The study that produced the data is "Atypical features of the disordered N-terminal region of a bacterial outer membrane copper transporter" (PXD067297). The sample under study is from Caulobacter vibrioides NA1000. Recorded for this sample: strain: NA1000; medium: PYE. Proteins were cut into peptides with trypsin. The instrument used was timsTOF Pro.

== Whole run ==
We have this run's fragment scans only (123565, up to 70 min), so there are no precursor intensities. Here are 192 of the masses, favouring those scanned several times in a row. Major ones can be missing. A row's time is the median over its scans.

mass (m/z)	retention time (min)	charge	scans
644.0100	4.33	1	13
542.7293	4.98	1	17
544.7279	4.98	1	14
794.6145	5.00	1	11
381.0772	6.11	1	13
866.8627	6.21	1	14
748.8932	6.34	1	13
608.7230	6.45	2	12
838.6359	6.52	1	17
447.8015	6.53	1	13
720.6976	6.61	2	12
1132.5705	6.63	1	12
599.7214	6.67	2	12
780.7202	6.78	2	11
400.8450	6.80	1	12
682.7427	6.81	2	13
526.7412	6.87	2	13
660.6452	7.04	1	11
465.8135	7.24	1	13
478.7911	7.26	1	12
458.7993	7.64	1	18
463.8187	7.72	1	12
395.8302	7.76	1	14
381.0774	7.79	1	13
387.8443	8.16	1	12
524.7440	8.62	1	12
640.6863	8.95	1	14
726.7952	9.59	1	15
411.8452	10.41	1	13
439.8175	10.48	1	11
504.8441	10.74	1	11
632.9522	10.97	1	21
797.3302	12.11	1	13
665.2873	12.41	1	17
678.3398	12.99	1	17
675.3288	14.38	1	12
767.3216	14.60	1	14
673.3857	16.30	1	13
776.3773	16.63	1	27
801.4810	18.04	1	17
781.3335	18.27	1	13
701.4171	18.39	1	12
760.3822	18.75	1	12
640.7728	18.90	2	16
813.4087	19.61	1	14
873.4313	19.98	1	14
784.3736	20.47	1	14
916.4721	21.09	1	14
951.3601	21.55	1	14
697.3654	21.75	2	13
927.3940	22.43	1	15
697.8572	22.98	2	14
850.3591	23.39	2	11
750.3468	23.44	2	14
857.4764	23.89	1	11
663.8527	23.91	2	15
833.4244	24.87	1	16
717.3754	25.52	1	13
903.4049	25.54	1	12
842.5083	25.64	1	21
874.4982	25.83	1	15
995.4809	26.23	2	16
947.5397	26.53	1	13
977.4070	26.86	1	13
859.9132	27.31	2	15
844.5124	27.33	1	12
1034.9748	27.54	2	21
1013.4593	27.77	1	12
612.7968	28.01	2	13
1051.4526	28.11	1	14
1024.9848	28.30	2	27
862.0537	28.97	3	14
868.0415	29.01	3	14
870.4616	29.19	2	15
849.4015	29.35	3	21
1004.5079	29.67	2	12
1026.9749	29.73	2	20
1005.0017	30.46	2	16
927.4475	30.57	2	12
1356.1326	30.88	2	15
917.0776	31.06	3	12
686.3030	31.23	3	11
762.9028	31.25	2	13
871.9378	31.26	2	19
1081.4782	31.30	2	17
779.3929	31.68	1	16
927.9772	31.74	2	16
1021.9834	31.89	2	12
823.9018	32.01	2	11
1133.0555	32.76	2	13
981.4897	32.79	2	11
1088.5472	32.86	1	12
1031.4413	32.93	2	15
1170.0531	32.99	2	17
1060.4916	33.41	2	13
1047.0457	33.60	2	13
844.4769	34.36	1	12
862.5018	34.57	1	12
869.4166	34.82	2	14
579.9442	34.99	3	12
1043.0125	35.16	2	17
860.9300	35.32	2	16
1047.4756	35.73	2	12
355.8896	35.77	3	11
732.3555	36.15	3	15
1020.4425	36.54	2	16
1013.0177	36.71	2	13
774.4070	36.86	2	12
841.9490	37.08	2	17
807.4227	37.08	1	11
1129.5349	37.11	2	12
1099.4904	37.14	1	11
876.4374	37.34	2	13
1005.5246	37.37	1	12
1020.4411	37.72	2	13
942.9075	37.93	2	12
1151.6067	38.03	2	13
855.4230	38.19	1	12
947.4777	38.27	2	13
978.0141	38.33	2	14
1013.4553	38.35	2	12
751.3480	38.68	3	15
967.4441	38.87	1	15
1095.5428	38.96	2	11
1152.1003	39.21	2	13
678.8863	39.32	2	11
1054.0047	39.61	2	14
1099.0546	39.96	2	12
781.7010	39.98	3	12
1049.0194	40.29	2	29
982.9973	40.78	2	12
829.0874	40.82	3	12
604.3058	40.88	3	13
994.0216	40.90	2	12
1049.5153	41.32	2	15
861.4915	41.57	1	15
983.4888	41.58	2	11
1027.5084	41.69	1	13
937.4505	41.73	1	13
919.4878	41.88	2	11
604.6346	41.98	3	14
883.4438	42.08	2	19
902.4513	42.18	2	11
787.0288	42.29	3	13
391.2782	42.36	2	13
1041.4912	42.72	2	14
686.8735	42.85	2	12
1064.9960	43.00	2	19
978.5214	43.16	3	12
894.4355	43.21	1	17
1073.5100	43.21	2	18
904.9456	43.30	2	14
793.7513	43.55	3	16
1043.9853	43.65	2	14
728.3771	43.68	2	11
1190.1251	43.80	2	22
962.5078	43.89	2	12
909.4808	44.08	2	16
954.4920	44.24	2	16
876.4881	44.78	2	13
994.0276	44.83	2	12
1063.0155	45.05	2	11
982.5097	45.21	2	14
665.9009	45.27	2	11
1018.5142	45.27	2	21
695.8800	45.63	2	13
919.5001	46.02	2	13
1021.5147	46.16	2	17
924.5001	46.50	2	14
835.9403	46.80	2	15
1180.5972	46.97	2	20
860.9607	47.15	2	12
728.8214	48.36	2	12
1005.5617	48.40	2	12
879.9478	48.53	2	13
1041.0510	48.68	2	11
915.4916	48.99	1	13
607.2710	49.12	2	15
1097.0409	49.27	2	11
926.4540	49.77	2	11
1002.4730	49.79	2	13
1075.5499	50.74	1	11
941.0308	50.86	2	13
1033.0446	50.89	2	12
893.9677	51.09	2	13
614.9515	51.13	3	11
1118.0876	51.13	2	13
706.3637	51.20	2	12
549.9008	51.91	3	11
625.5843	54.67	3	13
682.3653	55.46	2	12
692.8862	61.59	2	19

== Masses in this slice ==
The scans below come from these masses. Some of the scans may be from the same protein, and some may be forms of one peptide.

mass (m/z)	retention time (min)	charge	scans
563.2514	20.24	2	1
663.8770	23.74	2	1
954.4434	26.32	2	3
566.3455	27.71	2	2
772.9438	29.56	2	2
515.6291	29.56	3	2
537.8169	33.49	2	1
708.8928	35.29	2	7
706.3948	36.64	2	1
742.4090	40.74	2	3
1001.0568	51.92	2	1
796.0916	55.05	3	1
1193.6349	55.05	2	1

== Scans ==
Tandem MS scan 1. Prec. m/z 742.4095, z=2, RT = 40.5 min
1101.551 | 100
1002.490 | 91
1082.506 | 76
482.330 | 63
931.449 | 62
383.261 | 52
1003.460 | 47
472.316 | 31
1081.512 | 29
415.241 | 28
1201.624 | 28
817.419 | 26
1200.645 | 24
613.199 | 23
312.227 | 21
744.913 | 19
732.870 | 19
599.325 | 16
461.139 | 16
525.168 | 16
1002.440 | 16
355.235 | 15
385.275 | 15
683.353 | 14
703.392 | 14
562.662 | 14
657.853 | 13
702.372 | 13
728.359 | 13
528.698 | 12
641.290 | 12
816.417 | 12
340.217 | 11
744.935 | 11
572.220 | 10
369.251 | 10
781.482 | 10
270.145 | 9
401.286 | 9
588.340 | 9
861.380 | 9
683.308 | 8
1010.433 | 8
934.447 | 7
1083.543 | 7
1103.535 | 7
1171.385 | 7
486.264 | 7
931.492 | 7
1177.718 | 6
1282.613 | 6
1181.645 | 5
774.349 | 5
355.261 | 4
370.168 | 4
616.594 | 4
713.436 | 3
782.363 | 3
Labelled peaks:
mz,ion
401.286,y3 +LLR
472.316,y4 +A
702.372,y6 +DN[Deamidated]
816.417,y7 +N
931.449,y8 +D
1002.490,y9 +A
1101.551,y10 +V
1200.645,y11 +V
383.261,b4
482.330,b5 +V
1083.543,b11
312.227,internal-VLV
Candidate: AVLVVADNDN[Deamidated]ALLR
Reliability: high, 95%
Protein: Electron transfer flavoprotein subunit alpha (CCNA_00763, A0A0H3C7R1)

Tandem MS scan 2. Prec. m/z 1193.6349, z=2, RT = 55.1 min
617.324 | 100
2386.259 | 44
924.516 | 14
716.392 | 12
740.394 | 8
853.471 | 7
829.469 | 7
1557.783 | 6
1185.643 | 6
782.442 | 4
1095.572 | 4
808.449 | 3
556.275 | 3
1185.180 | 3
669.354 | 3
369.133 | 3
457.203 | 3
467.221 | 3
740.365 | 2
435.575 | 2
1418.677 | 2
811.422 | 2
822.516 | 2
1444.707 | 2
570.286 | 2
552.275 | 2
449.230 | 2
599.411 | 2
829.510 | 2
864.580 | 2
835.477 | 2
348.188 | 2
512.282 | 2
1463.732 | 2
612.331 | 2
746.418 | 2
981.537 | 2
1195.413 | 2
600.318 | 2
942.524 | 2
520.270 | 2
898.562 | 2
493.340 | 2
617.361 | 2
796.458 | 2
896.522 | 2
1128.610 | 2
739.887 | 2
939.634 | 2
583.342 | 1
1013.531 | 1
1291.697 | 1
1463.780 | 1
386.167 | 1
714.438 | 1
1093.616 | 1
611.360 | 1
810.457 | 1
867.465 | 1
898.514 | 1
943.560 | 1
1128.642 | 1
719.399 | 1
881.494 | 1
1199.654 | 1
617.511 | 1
Labelled peaks:
mz,ion
348.188,y4
449.230,y5 +T
520.270,y6 +A
617.324,y7 +P
716.392,y8 +V
829.469,y9 +L
1128.610,y12 +DAI
1291.697,y13 +Y
386.167,b4
457.203,b5 +A
556.275,b6 +V
669.354,b7 +L
740.394,b8 +A
853.471,b9 +L
924.516,b10 +A
981.537,b11 +G
1095.572,b12 +N
1444.707,b15 +YDA
1557.783,b16 +I
835.477,b9-H2O
896.522,a10
2386.259,parent
Candidate: AQADAVLALAGNYDAILVPATSGGK
Reliability: very high, 99%
Protein: Electron transfer flavoprotein subunit alpha (CCNA_00763, A0A0H3C7R1)

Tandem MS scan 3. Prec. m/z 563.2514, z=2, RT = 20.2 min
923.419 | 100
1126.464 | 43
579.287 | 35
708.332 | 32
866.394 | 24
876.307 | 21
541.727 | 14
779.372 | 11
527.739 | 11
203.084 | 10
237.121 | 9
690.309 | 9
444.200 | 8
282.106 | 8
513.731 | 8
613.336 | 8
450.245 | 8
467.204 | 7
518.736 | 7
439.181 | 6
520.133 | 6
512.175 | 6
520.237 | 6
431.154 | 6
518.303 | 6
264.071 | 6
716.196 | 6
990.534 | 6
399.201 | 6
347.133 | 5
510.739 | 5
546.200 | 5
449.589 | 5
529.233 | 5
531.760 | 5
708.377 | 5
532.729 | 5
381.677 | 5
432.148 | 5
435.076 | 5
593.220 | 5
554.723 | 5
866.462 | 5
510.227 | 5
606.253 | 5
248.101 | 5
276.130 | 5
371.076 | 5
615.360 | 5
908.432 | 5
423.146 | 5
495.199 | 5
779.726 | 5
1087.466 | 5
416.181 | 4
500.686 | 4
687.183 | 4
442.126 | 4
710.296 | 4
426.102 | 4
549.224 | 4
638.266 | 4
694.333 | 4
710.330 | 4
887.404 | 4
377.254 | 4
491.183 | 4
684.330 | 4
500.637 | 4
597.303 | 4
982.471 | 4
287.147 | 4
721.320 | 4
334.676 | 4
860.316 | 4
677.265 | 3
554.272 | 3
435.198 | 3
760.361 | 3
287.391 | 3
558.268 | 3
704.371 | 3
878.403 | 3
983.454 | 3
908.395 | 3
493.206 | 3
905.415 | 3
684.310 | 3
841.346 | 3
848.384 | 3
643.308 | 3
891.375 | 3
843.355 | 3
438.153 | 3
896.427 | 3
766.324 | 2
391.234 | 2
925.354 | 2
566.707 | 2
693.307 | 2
Labelled peaks:
mz,ion
450.245,y3 +FQR
579.287,y4 +E
708.332,y5 +E
779.372,y6 +A
866.394,y7 +S
923.419,y8 +G
527.739,y9²⁺ +M
203.084,b2 +AM
347.133,b4 +GS
690.309,y5-H2O
381.677,y6-NH3²⁺
848.384,y7-H2O
905.415,y8-H2O
518.736,y9-H2O²⁺
Candidate: AMGSAEEFQR
Reliability: very high, 99%
Protein: Electron transfer flavoprotein subunit alpha (CCNA_00763, A0A0H3C7R1)

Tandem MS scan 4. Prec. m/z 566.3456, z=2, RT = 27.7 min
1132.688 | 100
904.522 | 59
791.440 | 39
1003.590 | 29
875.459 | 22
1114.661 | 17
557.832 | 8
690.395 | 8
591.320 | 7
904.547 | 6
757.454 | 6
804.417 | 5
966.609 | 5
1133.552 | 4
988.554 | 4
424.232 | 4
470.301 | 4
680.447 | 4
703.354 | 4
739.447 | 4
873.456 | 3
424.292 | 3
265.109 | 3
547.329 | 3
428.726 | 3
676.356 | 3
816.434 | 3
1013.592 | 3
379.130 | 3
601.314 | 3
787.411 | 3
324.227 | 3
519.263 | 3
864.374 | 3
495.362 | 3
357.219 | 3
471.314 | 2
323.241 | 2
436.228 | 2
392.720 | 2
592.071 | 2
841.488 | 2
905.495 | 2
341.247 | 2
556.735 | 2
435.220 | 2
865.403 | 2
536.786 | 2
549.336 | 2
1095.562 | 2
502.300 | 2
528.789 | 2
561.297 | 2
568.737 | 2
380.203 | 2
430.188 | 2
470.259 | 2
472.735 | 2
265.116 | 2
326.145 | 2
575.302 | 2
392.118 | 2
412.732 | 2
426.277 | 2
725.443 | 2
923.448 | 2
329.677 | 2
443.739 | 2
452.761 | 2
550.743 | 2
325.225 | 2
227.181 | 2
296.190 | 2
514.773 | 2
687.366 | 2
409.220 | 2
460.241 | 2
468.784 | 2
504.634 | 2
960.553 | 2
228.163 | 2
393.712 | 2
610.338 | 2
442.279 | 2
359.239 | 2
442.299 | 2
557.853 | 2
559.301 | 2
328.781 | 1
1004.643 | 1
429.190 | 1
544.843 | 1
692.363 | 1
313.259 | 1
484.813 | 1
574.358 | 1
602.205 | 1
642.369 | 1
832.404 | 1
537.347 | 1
Labelled peaks:
mz,ion
435.220,y4
591.320,y5 +R
690.395,y6 +V
791.440,y7 +T
904.522,y8 +I
452.761,y8²⁺
1003.590,y9 +V
502.300,y9²⁺
442.299,b4
966.609,b9
323.241,b3-H2O
324.227,b3-NH3
424.292,b4-H2O
680.447,b6-NH3
313.259,a3
557.832,parent-NH3²⁺
Candidate: KVITVRPTAF
Reliability: very high, 99%
Protein: Electron transfer flavoprotein subunit alpha (CCNA_00763, A0A0H3C7R1)

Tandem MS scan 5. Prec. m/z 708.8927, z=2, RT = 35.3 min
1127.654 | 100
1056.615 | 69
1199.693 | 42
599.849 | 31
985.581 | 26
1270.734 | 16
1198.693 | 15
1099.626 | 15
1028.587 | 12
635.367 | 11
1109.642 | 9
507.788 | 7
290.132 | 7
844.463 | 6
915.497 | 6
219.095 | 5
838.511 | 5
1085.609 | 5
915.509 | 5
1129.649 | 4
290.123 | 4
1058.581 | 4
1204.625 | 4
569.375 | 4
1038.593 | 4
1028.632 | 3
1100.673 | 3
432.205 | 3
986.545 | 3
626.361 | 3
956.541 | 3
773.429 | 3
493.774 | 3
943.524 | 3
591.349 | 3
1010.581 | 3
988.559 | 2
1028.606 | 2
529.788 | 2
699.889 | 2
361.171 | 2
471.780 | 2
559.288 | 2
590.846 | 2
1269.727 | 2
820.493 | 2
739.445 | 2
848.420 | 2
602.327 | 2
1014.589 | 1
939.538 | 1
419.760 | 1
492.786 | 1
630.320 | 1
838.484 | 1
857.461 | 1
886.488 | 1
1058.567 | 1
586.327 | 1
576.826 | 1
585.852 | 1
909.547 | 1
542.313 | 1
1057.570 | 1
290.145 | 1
Labelled peaks:
mz,ion
219.095,y2 +AE
290.132,y3 +A
361.171,y4 +A
432.205,y5 +A
848.420,y9
1204.625,y12 +TVR
569.375,b5
838.511,b8 +PTA
419.760,b8²⁺
985.581,b9 +F
1056.615,b10 +A
1127.654,b11 +A
1198.693,b12 +A
599.849,b12²⁺
1269.727,b13 +A
635.367,b13²⁺
820.493,b8-H2O
1109.642,b11-H2O
590.846,b12-H2O²⁺
626.361,b13-H2O²⁺
699.889,parent-H2O²⁺
559.288,internal-PTAFAA
591.349,b12-H2O²⁺ M+1
Candidate: VITVRPTAFAAAAE
Reliability: very high, 99%
Protein: Electron transfer flavoprotein subunit alpha (CCNA_00763, A0A0H3C7R1)

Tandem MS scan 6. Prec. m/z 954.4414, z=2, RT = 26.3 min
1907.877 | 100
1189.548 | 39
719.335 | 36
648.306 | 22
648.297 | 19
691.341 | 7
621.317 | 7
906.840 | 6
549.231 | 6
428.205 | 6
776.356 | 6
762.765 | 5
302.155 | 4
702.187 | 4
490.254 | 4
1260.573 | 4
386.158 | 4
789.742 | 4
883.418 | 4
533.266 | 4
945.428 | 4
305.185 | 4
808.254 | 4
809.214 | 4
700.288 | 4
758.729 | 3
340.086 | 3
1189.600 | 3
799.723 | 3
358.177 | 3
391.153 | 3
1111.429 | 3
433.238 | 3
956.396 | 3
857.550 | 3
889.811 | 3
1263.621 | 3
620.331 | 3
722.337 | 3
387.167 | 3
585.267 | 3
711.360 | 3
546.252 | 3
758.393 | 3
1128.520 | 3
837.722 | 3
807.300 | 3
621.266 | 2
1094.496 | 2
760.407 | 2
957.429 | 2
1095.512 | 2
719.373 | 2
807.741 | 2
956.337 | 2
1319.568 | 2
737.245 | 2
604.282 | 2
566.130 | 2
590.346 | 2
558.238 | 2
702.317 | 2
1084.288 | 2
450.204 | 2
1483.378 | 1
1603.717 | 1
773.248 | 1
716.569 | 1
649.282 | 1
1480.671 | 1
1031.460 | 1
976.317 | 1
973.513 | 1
Labelled peaks:
mz,ion
305.185,y3 +TGK
433.238,y4 +Q
490.254,y5 +G
1189.548,y11
1260.573,y12 +A
1480.671,y14 +GY
776.356,y15²⁺ +A
883.418,y17²⁺ +VD
648.297,b7
719.335,b8 +A
1319.568,b13
1603.717,b16 +VGQ
691.341,a8
945.428,parent-H2O²⁺
1907.877,parent
Candidate: AAVDAGYAPN[Ammonia-loss]DYQVGQTGK
Reliability: low, 50%
Next best: AAVDAGYAPNDYQ[Ammonia-loss]VGQTGK - very low, 15%
Protein: Electron transfer flavoprotein subunit alpha (CCNA_00763, A0A0H3C7R1), if the peptide is right

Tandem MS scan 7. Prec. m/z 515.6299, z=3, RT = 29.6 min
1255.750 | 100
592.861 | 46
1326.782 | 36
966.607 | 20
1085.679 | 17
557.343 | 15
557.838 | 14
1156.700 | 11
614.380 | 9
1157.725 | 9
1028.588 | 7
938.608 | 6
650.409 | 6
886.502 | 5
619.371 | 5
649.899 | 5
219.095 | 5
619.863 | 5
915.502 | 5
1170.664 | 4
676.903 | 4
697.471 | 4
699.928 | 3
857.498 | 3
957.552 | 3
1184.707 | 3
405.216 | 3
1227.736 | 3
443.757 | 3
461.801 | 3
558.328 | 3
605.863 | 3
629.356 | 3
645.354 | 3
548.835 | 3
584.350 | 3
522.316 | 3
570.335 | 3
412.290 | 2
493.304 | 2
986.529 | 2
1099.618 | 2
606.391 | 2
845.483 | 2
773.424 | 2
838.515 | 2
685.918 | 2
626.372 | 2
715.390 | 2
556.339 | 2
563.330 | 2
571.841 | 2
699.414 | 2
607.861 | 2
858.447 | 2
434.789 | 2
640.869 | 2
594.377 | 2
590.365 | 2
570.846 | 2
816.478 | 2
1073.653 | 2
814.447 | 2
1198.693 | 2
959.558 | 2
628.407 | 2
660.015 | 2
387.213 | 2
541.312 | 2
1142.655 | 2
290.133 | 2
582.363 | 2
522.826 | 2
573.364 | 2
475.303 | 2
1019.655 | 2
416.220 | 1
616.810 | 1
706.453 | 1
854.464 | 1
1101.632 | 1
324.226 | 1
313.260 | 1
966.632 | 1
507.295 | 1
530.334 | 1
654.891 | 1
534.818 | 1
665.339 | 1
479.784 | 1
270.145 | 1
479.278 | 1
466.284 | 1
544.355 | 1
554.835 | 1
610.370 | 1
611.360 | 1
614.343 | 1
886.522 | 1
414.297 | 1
Against scan 5, the neutral mass is about 128.10 Da heavier. The peaks in common include scan 5's y2 and y3. Moved by the same mass: scan 5's b5 to 697.471 (b6 here), b8 to 966.607 (b9 here), b10 to 1184.707 (b11 here), b11 to 1255.750 (b12 here), b12 to 1326.782 (b13 here).
Labelled peaks:
mz,ion
219.095,y2 +AE
290.133,y3 +A
697.471,b6
966.607,b9 +PTA
557.343,b10²⁺ +F
1184.707,b11 +A
592.861,b11²⁺
1255.750,b12 +A
1326.782,b13 +A
699.414,b14²⁺ +A
324.226,b3-NH3
548.835,b10-NH3²⁺
584.350,b11-NH3²⁺
619.371,b12-H2O²⁺
619.863,b12-NH3²⁺
654.891,b13-H2O²⁺
313.260,a3
938.608,a9
270.145,internal-PTA
Candidate: KVITVRPTAFAAAAE
Reliability: very high, 98%
Protein: Electron transfer flavoprotein subunit alpha (CCNA_00763, A0A0H3C7R1)

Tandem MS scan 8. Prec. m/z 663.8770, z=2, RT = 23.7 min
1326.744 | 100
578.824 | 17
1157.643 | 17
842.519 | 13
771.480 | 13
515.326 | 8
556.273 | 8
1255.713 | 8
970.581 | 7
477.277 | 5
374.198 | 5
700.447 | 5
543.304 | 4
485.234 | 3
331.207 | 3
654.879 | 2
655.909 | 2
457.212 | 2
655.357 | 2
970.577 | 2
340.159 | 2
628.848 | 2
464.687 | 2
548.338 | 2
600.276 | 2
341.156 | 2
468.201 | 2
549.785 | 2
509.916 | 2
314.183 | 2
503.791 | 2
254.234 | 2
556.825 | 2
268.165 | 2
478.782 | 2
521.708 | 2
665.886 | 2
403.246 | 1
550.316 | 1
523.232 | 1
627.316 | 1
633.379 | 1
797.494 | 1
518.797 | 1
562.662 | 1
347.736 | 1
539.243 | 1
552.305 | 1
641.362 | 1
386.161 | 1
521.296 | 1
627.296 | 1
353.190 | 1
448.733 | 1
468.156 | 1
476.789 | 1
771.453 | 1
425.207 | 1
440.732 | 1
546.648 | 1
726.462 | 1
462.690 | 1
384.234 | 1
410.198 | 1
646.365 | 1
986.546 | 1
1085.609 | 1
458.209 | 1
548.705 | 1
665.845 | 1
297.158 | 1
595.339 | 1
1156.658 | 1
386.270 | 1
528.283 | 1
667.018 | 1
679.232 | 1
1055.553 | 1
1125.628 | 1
Labelled peaks:
mz,ion
331.207,y3 +GVR
515.326,y5 +IA
700.447,y6 +K[Carbamidomethyl]
771.480,y7 +A
842.519,y8 +A
970.581,y9 +Q
1085.609,y10 +D
543.304,y10²⁺
1156.658,y11 +A
578.824,y11²⁺
1255.713,y12 +V
485.234,b5
556.273,b6 +A
627.316,b7 +A
314.183,y3-NH3
384.234,y4-H2O
477.277,y9-NH3²⁺
468.201,b5-NH3
539.243,b6-NH3
654.879,parent-H2O²⁺
655.357,parent-NH3²⁺
1326.744,parent
Candidate: AVADQAAK[Carbamidomethyl]IAGVR
Reliability: high, 90%
Protein: Electron transfer flavoprotein subunit alpha (CCNA_00763, A0A0H3C7R1)

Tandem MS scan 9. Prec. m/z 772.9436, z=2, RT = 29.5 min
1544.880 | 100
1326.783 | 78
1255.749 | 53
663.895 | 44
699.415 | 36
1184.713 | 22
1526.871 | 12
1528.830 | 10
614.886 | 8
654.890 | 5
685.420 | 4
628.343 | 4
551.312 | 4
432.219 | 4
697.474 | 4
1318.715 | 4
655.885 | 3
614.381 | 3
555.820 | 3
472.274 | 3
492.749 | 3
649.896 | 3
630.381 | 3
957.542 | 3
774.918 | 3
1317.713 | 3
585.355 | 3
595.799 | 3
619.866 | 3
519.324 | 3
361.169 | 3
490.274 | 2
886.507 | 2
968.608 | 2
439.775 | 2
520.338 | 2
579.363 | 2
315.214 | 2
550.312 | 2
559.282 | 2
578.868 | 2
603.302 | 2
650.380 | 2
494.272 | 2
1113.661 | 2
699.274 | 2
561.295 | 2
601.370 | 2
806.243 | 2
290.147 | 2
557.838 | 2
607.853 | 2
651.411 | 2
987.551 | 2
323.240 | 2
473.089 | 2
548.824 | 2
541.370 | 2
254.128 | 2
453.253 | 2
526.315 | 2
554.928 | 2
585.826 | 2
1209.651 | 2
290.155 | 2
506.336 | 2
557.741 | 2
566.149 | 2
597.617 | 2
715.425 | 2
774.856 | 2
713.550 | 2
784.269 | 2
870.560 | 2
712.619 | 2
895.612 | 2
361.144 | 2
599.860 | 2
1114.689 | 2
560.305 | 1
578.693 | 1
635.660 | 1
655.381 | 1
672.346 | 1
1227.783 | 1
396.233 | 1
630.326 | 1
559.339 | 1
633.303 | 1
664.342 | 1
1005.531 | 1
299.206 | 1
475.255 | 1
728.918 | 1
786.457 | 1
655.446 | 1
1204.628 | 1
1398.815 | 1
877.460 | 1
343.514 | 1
Same neutral mass as scan 7, at another charge and at about the same time. The peaks in common include scan 7's b6, b11, b12, b13 and b14²⁺.
Labelled peaks:
mz,ion
361.169,y4
1204.628,y12
1317.713,y13 +I
541.370,b5
697.474,b6 +R
1184.713,b11
1255.749,b12 +A
1326.783,b13 +A
663.895,b13²⁺
699.415,b14²⁺ +A
323.240,b3-H2O
439.775,b8-NH3²⁺
548.824,b10-NH3²⁺
619.866,b12-NH3²⁺
654.890,b13-H2O²⁺
655.381,b13-NH3²⁺
1544.880,parent
290.147,internal-AFA
559.282,internal-PTAFAA
1318.715,y13 M+1
Candidate: KVITVRPTAFAAAAE
Reliability: very high, 99%
Protein: Electron transfer flavoprotein subunit alpha (CCNA_00763, A0A0H3C7R1)

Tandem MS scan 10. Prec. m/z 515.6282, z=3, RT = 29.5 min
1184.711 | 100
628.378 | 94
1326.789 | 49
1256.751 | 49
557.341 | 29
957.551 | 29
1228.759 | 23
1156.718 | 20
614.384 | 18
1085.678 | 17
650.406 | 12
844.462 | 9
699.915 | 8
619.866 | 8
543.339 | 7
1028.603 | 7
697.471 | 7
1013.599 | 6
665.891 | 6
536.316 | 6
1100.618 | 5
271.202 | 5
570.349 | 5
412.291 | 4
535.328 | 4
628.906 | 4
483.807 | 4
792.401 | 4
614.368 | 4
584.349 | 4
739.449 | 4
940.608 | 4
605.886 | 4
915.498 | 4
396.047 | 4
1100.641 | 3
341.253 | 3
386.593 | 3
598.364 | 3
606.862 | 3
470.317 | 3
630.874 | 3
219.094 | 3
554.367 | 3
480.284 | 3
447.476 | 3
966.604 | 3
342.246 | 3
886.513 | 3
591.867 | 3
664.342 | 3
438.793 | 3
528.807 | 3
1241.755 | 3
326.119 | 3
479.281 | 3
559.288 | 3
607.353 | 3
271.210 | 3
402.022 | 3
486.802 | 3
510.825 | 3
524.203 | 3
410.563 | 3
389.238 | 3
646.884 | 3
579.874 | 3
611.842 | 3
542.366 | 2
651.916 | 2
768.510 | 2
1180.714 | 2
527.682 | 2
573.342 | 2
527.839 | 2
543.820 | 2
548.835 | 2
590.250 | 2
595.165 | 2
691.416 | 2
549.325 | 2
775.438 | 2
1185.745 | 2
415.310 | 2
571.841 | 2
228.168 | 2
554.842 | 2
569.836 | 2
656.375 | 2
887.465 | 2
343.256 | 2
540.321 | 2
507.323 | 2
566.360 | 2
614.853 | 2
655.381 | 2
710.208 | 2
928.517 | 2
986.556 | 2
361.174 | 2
Same precursor as scan 7 and at about the same time. Shared peaks include that scan's b6, b9, b10²⁺, b11, b13 and y2.
Labelled peaks:
mz,ion
219.094,y2 +AE
361.174,y4 +AA
228.168,b2 +KV
341.253,b3 +I
697.471,b6 +TVR
966.604,b9 +PTA
483.807,b9²⁺
557.341,b10²⁺ +F
1184.711,b11 +A
628.378,b12²⁺ +A
1326.789,b13 +A
548.835,b10-NH3²⁺
584.349,b11-NH3²⁺
619.866,b12-NH3²⁺
655.381,b13-NH3²⁺
1156.718,a11
559.288,internal-PTAFAA
Candidate: KVITVRPTAFAAAAE
Reliability: high, 95%
Protein: Electron transfer flavoprotein subunit alpha (CCNA_00763, A0A0H3C7R1)

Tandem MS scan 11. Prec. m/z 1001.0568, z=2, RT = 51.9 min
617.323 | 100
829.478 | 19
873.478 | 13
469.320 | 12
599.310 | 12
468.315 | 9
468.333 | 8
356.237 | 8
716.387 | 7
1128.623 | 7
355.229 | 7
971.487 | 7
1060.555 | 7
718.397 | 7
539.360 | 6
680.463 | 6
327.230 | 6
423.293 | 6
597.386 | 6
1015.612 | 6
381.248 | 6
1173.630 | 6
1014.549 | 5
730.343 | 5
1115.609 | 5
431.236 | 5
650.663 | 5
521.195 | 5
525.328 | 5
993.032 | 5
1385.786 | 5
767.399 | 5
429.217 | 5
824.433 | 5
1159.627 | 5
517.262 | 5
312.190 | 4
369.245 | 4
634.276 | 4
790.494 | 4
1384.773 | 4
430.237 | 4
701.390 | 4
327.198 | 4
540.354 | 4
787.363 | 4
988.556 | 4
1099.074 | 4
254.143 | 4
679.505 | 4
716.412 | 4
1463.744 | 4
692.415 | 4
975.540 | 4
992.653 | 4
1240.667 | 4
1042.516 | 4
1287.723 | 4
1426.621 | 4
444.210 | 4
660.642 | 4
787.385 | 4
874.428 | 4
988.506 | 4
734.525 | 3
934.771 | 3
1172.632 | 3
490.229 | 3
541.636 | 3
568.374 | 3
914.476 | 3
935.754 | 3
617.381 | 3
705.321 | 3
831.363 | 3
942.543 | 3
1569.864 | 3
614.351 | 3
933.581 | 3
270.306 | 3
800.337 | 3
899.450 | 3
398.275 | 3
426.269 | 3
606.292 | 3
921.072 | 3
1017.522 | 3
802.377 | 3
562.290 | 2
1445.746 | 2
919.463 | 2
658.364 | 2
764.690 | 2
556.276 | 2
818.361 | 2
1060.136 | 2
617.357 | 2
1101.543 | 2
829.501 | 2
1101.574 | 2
Compared with scan 2, the neutral mass is about 385.16 Da lighter. Shared peaks include that scan's y7, y8, y9 and y12. Shifted by that mass: scan 2's b8 to 355.229 (b4 here), b9 to 468.315 (b5 here), b10 to 539.360 (b6 here), b16 to 1172.632 (b12 here).
Labelled peaks:
mz,ion
617.323,y7
716.387,y8 +V
829.478,y9 +L
942.543,y10 +I
1128.623,y12 +DA
767.399,y16²⁺
355.229,b4
468.315,b5 +L
539.360,b6 +A
873.478,b9 +GNY
988.506,b10 +D
1172.632,b12 +AI
1384.773,b14 +LV
599.310,y7-H2O
1445.746,y15-NH3
692.415,b8-H2O
971.487,b10-NH3
1042.516,b11-NH3
369.245,internal-LALA
381.248,internal-LVPA
423.293,internal-ILVP
1385.786,b14 M+1
Candidate: AVLALAGNYDAILVPATSGGK
Reliability: high, 90%
Protein: Electron transfer flavoprotein subunit alpha (CCNA_00763, A0A0H3C7R1)

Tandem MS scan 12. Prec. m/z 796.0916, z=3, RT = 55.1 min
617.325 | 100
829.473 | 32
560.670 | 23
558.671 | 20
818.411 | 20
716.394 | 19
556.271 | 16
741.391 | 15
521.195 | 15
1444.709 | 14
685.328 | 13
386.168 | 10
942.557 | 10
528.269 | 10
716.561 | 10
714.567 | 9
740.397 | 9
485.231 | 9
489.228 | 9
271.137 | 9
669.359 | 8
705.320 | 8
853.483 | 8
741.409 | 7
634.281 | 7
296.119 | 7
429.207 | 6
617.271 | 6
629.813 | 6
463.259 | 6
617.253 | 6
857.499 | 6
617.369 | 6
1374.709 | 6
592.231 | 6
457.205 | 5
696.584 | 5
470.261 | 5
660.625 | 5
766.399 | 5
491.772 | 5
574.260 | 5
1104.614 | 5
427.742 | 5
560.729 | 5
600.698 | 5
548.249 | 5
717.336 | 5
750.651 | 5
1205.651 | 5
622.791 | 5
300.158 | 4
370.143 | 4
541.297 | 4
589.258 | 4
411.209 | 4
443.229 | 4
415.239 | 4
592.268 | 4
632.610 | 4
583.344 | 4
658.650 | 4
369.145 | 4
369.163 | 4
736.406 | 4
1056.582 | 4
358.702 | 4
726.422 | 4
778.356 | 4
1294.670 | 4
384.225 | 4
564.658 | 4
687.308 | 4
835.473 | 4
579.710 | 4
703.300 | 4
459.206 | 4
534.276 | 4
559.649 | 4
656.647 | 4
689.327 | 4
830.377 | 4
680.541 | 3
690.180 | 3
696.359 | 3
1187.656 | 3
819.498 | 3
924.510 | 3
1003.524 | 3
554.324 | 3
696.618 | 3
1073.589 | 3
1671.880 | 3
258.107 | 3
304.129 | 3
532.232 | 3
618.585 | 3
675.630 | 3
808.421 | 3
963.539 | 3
The same neutral mass as scan 2, in a different charge state and at about the same time. The peaks in common include scan 2's b7, b8, b9, b10, b15, y7, y8 and y9.
Labelled peaks:
mz,ion
617.325,y7
716.394,y8 +V
358.702,y8²⁺
829.473,y9 +L
415.239,y9²⁺
942.557,y10 +I
271.137,b3 +AQA
386.168,b4 +D
457.205,b5 +A
556.271,b6 +V
669.359,b7 +L
740.397,b8 +A
853.483,b9 +L
924.510,b10 +A
1444.709,b15
300.158,y7-H2O²⁺
369.145,b4-NH3
835.473,b9-H2O
963.539,b11-H2O
429.207,a5
258.107,internal-ADA
Candidate: AQADAVLALAGNYDAILVPATSGGK
Reliability: very high, 99%
Protein: Electron transfer flavoprotein subunit alpha (CCNA_00763, A0A0H3C7R1)

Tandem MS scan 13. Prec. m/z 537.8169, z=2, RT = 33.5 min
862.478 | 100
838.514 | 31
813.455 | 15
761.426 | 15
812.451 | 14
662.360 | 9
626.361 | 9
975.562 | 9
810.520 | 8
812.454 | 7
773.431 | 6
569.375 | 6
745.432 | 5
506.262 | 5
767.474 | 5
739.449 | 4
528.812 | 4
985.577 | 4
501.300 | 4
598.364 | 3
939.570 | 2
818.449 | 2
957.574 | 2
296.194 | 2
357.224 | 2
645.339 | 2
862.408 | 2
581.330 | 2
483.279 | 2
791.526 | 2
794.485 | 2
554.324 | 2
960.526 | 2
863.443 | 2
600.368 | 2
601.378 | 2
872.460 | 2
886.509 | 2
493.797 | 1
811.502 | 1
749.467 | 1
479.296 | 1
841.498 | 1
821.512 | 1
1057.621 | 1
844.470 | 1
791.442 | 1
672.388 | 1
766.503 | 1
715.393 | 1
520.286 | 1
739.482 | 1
Compared with scan 5, this peptide measures about 342.15 Da lighter. Shared peaks include scan 5's b5, b8 and b9. Shifted by that mass: scan 5's y9 to 506.262 (y5 here), y12 to 862.478 (y8 here).
Labelled peaks:
mz,ion
506.262,y5
662.360,y6 +R
761.426,y7 +V
862.478,y8 +T
975.562,y9 +I
569.375,b5
767.474,b7 +PT
838.514,b8 +A
985.577,b9 +F
645.339,y6-NH3
844.470,y8-H2O
296.194,b3-H2O
749.467,b7-H2O
739.482,a7
810.520,a8
528.812,parent-H2O²⁺
357.224,internal-TVR
Candidate: VITVRPTAFA
Reliability: very high, 99%
Protein: Electron transfer flavoprotein subunit alpha (CCNA_00763, A0A0H3C7R1)

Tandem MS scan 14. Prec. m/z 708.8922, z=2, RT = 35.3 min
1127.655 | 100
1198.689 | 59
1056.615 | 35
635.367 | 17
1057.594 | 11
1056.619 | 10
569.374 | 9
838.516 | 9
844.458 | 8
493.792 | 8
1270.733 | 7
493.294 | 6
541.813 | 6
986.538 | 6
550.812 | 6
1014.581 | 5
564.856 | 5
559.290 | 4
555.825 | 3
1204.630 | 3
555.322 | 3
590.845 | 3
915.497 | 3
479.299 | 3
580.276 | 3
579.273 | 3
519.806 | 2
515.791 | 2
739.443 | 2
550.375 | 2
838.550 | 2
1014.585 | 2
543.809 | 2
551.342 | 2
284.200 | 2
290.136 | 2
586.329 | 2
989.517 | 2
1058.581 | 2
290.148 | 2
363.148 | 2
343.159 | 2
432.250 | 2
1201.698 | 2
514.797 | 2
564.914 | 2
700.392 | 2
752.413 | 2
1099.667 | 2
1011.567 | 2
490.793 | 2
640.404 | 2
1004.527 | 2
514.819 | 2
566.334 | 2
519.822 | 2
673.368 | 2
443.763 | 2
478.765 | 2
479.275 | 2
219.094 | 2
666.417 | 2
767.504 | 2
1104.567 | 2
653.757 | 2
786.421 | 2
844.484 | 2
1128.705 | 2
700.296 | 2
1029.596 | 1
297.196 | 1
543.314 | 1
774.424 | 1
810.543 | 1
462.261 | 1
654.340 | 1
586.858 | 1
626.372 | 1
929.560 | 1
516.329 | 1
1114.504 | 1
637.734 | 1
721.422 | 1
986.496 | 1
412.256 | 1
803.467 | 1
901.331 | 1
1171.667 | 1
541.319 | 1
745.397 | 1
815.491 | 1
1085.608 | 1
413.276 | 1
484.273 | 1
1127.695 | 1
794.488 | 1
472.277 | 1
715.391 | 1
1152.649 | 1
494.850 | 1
Same precursor as scan 5 and at about the same time. Shared peaks include that scan's b8, b10, b11, b12, b13²⁺, y2, y3 and y12.
Labelled peaks:
mz,ion
219.094,y2 +AE
290.136,y3 +A
579.273,y6 +FAA
1004.527,y10
1204.630,y12 +TV
413.276,b4
569.374,b5 +R
838.516,b8 +PTA
493.294,b9²⁺ +F
1056.619,b10 +A
1127.655,b11 +A
1198.689,b12 +A
635.367,b13²⁺ +A
343.159,y4-H2O
986.496,y10-H2O
519.806,b10-H2O²⁺
555.322,b11-H2O²⁺
555.825,b11-NH3²⁺
590.845,b12-H2O²⁺
626.372,b13-H2O²⁺
1099.667,a11
290.148,internal-AFA
559.290,internal-PTAFAA
493.792,b9²⁺ M+1
Candidate: VITVRPTAFAAAAE
Reliability: very high, 99%
Protein: Electron transfer flavoprotein subunit alpha (CCNA_00763, A0A0H3C7R1)

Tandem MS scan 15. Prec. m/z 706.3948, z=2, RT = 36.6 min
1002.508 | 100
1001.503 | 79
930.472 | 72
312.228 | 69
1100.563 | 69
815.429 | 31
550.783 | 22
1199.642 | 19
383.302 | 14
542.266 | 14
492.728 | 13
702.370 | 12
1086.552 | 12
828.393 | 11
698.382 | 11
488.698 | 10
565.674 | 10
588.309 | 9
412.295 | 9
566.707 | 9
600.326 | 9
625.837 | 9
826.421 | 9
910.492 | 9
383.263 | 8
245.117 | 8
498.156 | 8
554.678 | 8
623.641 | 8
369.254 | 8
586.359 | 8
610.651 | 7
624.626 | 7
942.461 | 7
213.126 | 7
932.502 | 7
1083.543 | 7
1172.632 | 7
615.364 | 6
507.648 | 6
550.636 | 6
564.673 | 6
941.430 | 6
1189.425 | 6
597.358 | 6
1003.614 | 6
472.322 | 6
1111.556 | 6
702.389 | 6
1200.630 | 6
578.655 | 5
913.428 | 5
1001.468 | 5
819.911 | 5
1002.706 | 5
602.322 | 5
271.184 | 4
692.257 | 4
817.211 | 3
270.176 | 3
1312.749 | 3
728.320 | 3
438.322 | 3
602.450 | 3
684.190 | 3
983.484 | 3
Labelled peaks:
mz,ion
472.322,y4
586.359,y5 +N
815.429,y7 +ND
930.472,y8 +D
1001.503,y9 +A
1100.563,y10 +V
550.783,y10²⁺
1199.642,y11 +V
600.326,y11²⁺
312.228,b3 +VLV
597.358,b6 +VAD
826.421,b8 +ND
913.428,y8-NH3
983.484,y9-H2O
1083.543,y10-NH3
542.266,y10-NH3²⁺
383.263,internal-LVVA
Candidate: VLVVADNDNALLR
Reliability: very high, 99%
Protein: Electron transfer flavoprotein subunit alpha (CCNA_00763, A0A0H3C7R1)

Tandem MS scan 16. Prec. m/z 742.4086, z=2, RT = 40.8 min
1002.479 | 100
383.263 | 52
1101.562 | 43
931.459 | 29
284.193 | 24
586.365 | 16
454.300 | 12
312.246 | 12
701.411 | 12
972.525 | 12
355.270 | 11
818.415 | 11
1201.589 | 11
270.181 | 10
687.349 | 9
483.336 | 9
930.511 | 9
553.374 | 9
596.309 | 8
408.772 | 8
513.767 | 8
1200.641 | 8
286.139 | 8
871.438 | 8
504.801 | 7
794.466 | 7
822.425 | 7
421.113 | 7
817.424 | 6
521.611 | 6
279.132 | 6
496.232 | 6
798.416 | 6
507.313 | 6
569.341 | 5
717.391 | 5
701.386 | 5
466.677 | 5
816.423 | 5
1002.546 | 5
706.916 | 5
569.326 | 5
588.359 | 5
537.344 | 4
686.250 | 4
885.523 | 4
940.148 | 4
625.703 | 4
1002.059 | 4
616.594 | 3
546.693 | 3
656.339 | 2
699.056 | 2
Same precursor as scan 1 and at about the same time. A modification may sit on another residue here, which would move the fragments between the two sites. The peaks in common include that scan's b4, y7, y8, y9, y10 and y11.
Labelled peaks:
mz,ion
586.365,y5
701.386,y6 +D
816.423,y7 +N[Deamidated]
931.459,y8 +D
1002.479,y9 +A
1101.562,y10 +V
1200.641,y11 +V
284.193,b3 +AVL
383.263,b4 +V
553.374,b6 +VA
569.341,y5-NH3
798.416,y7-H2O
355.270,a4
270.181,internal-VVA
286.139,internal-VAD
Candidate: AVLVVADN[Deamidated]DNALLR
Reliability: very high, 98%
Protein: Electron transfer flavoprotein subunit alpha (CCNA_00763, A0A0H3C7R1)

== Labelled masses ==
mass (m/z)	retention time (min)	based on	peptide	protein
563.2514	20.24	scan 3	AMGSAEEFQR	Electron transfer flavoprotein subunit alpha (A0A0H3C7R1)
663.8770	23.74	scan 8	AVADQAAK[Carbamidomethyl]IAGVR	Electron transfer flavoprotein subunit alpha (A0A0H3C7R1)
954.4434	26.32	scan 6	AAVDAGYAPN[Ammonia-loss]DYQVGQTGK (uncertain)	Electron transfer flavoprotein subunit alpha (A0A0H3C7R1), if the peptide is right
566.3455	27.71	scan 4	KVITVRPTAF	Electron transfer flavoprotein subunit alpha (A0A0H3C7R1)
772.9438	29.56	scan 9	KVITVRPTAFAAAAE	Electron transfer flavoprotein subunit alpha (A0A0H3C7R1)
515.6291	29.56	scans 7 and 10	KVITVRPTAFAAAAE	Electron transfer flavoprotein subunit alpha (A0A0H3C7R1)
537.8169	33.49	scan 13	VITVRPTAFA	Electron transfer flavoprotein subunit alpha (A0A0H3C7R1)
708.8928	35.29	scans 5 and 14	VITVRPTAFAAAAE	Electron transfer flavoprotein subunit alpha (A0A0H3C7R1)
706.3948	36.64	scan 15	VLVVADNDNALLR	Electron transfer flavoprotein subunit alpha (A0A0H3C7R1)
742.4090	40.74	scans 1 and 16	AVLVVADN[Deamidated]DNALLR	Electron transfer flavoprotein subunit alpha (A0A0H3C7R1)
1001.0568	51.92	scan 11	AVLALAGNYDAILVPATSGGK	Electron transfer flavoprotein subunit alpha (A0A0H3C7R1)
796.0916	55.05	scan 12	AQADAVLALAGNYDAILVPATSGGK	Electron transfer flavoprotein subunit alpha (A0A0H3C7R1)
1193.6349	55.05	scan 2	AQADAVLALAGNYDAILVPATSGGK	Electron transfer flavoprotein subunit alpha (A0A0H3C7R1)

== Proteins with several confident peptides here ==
- Scans 1, 2, 3, 4, 5, 7, 8, 9, 10, 11, 12, 13, 14, 15 and 16: 10 peptides of Electron transfer flavoprotein subunit alpha (CCNA_00763, A0A0H3C7R1). These scans cover residues 2-15, 43-55, 72-96, 143-157 and 201-210 of its 313 residues. Scan 6 may belong here too.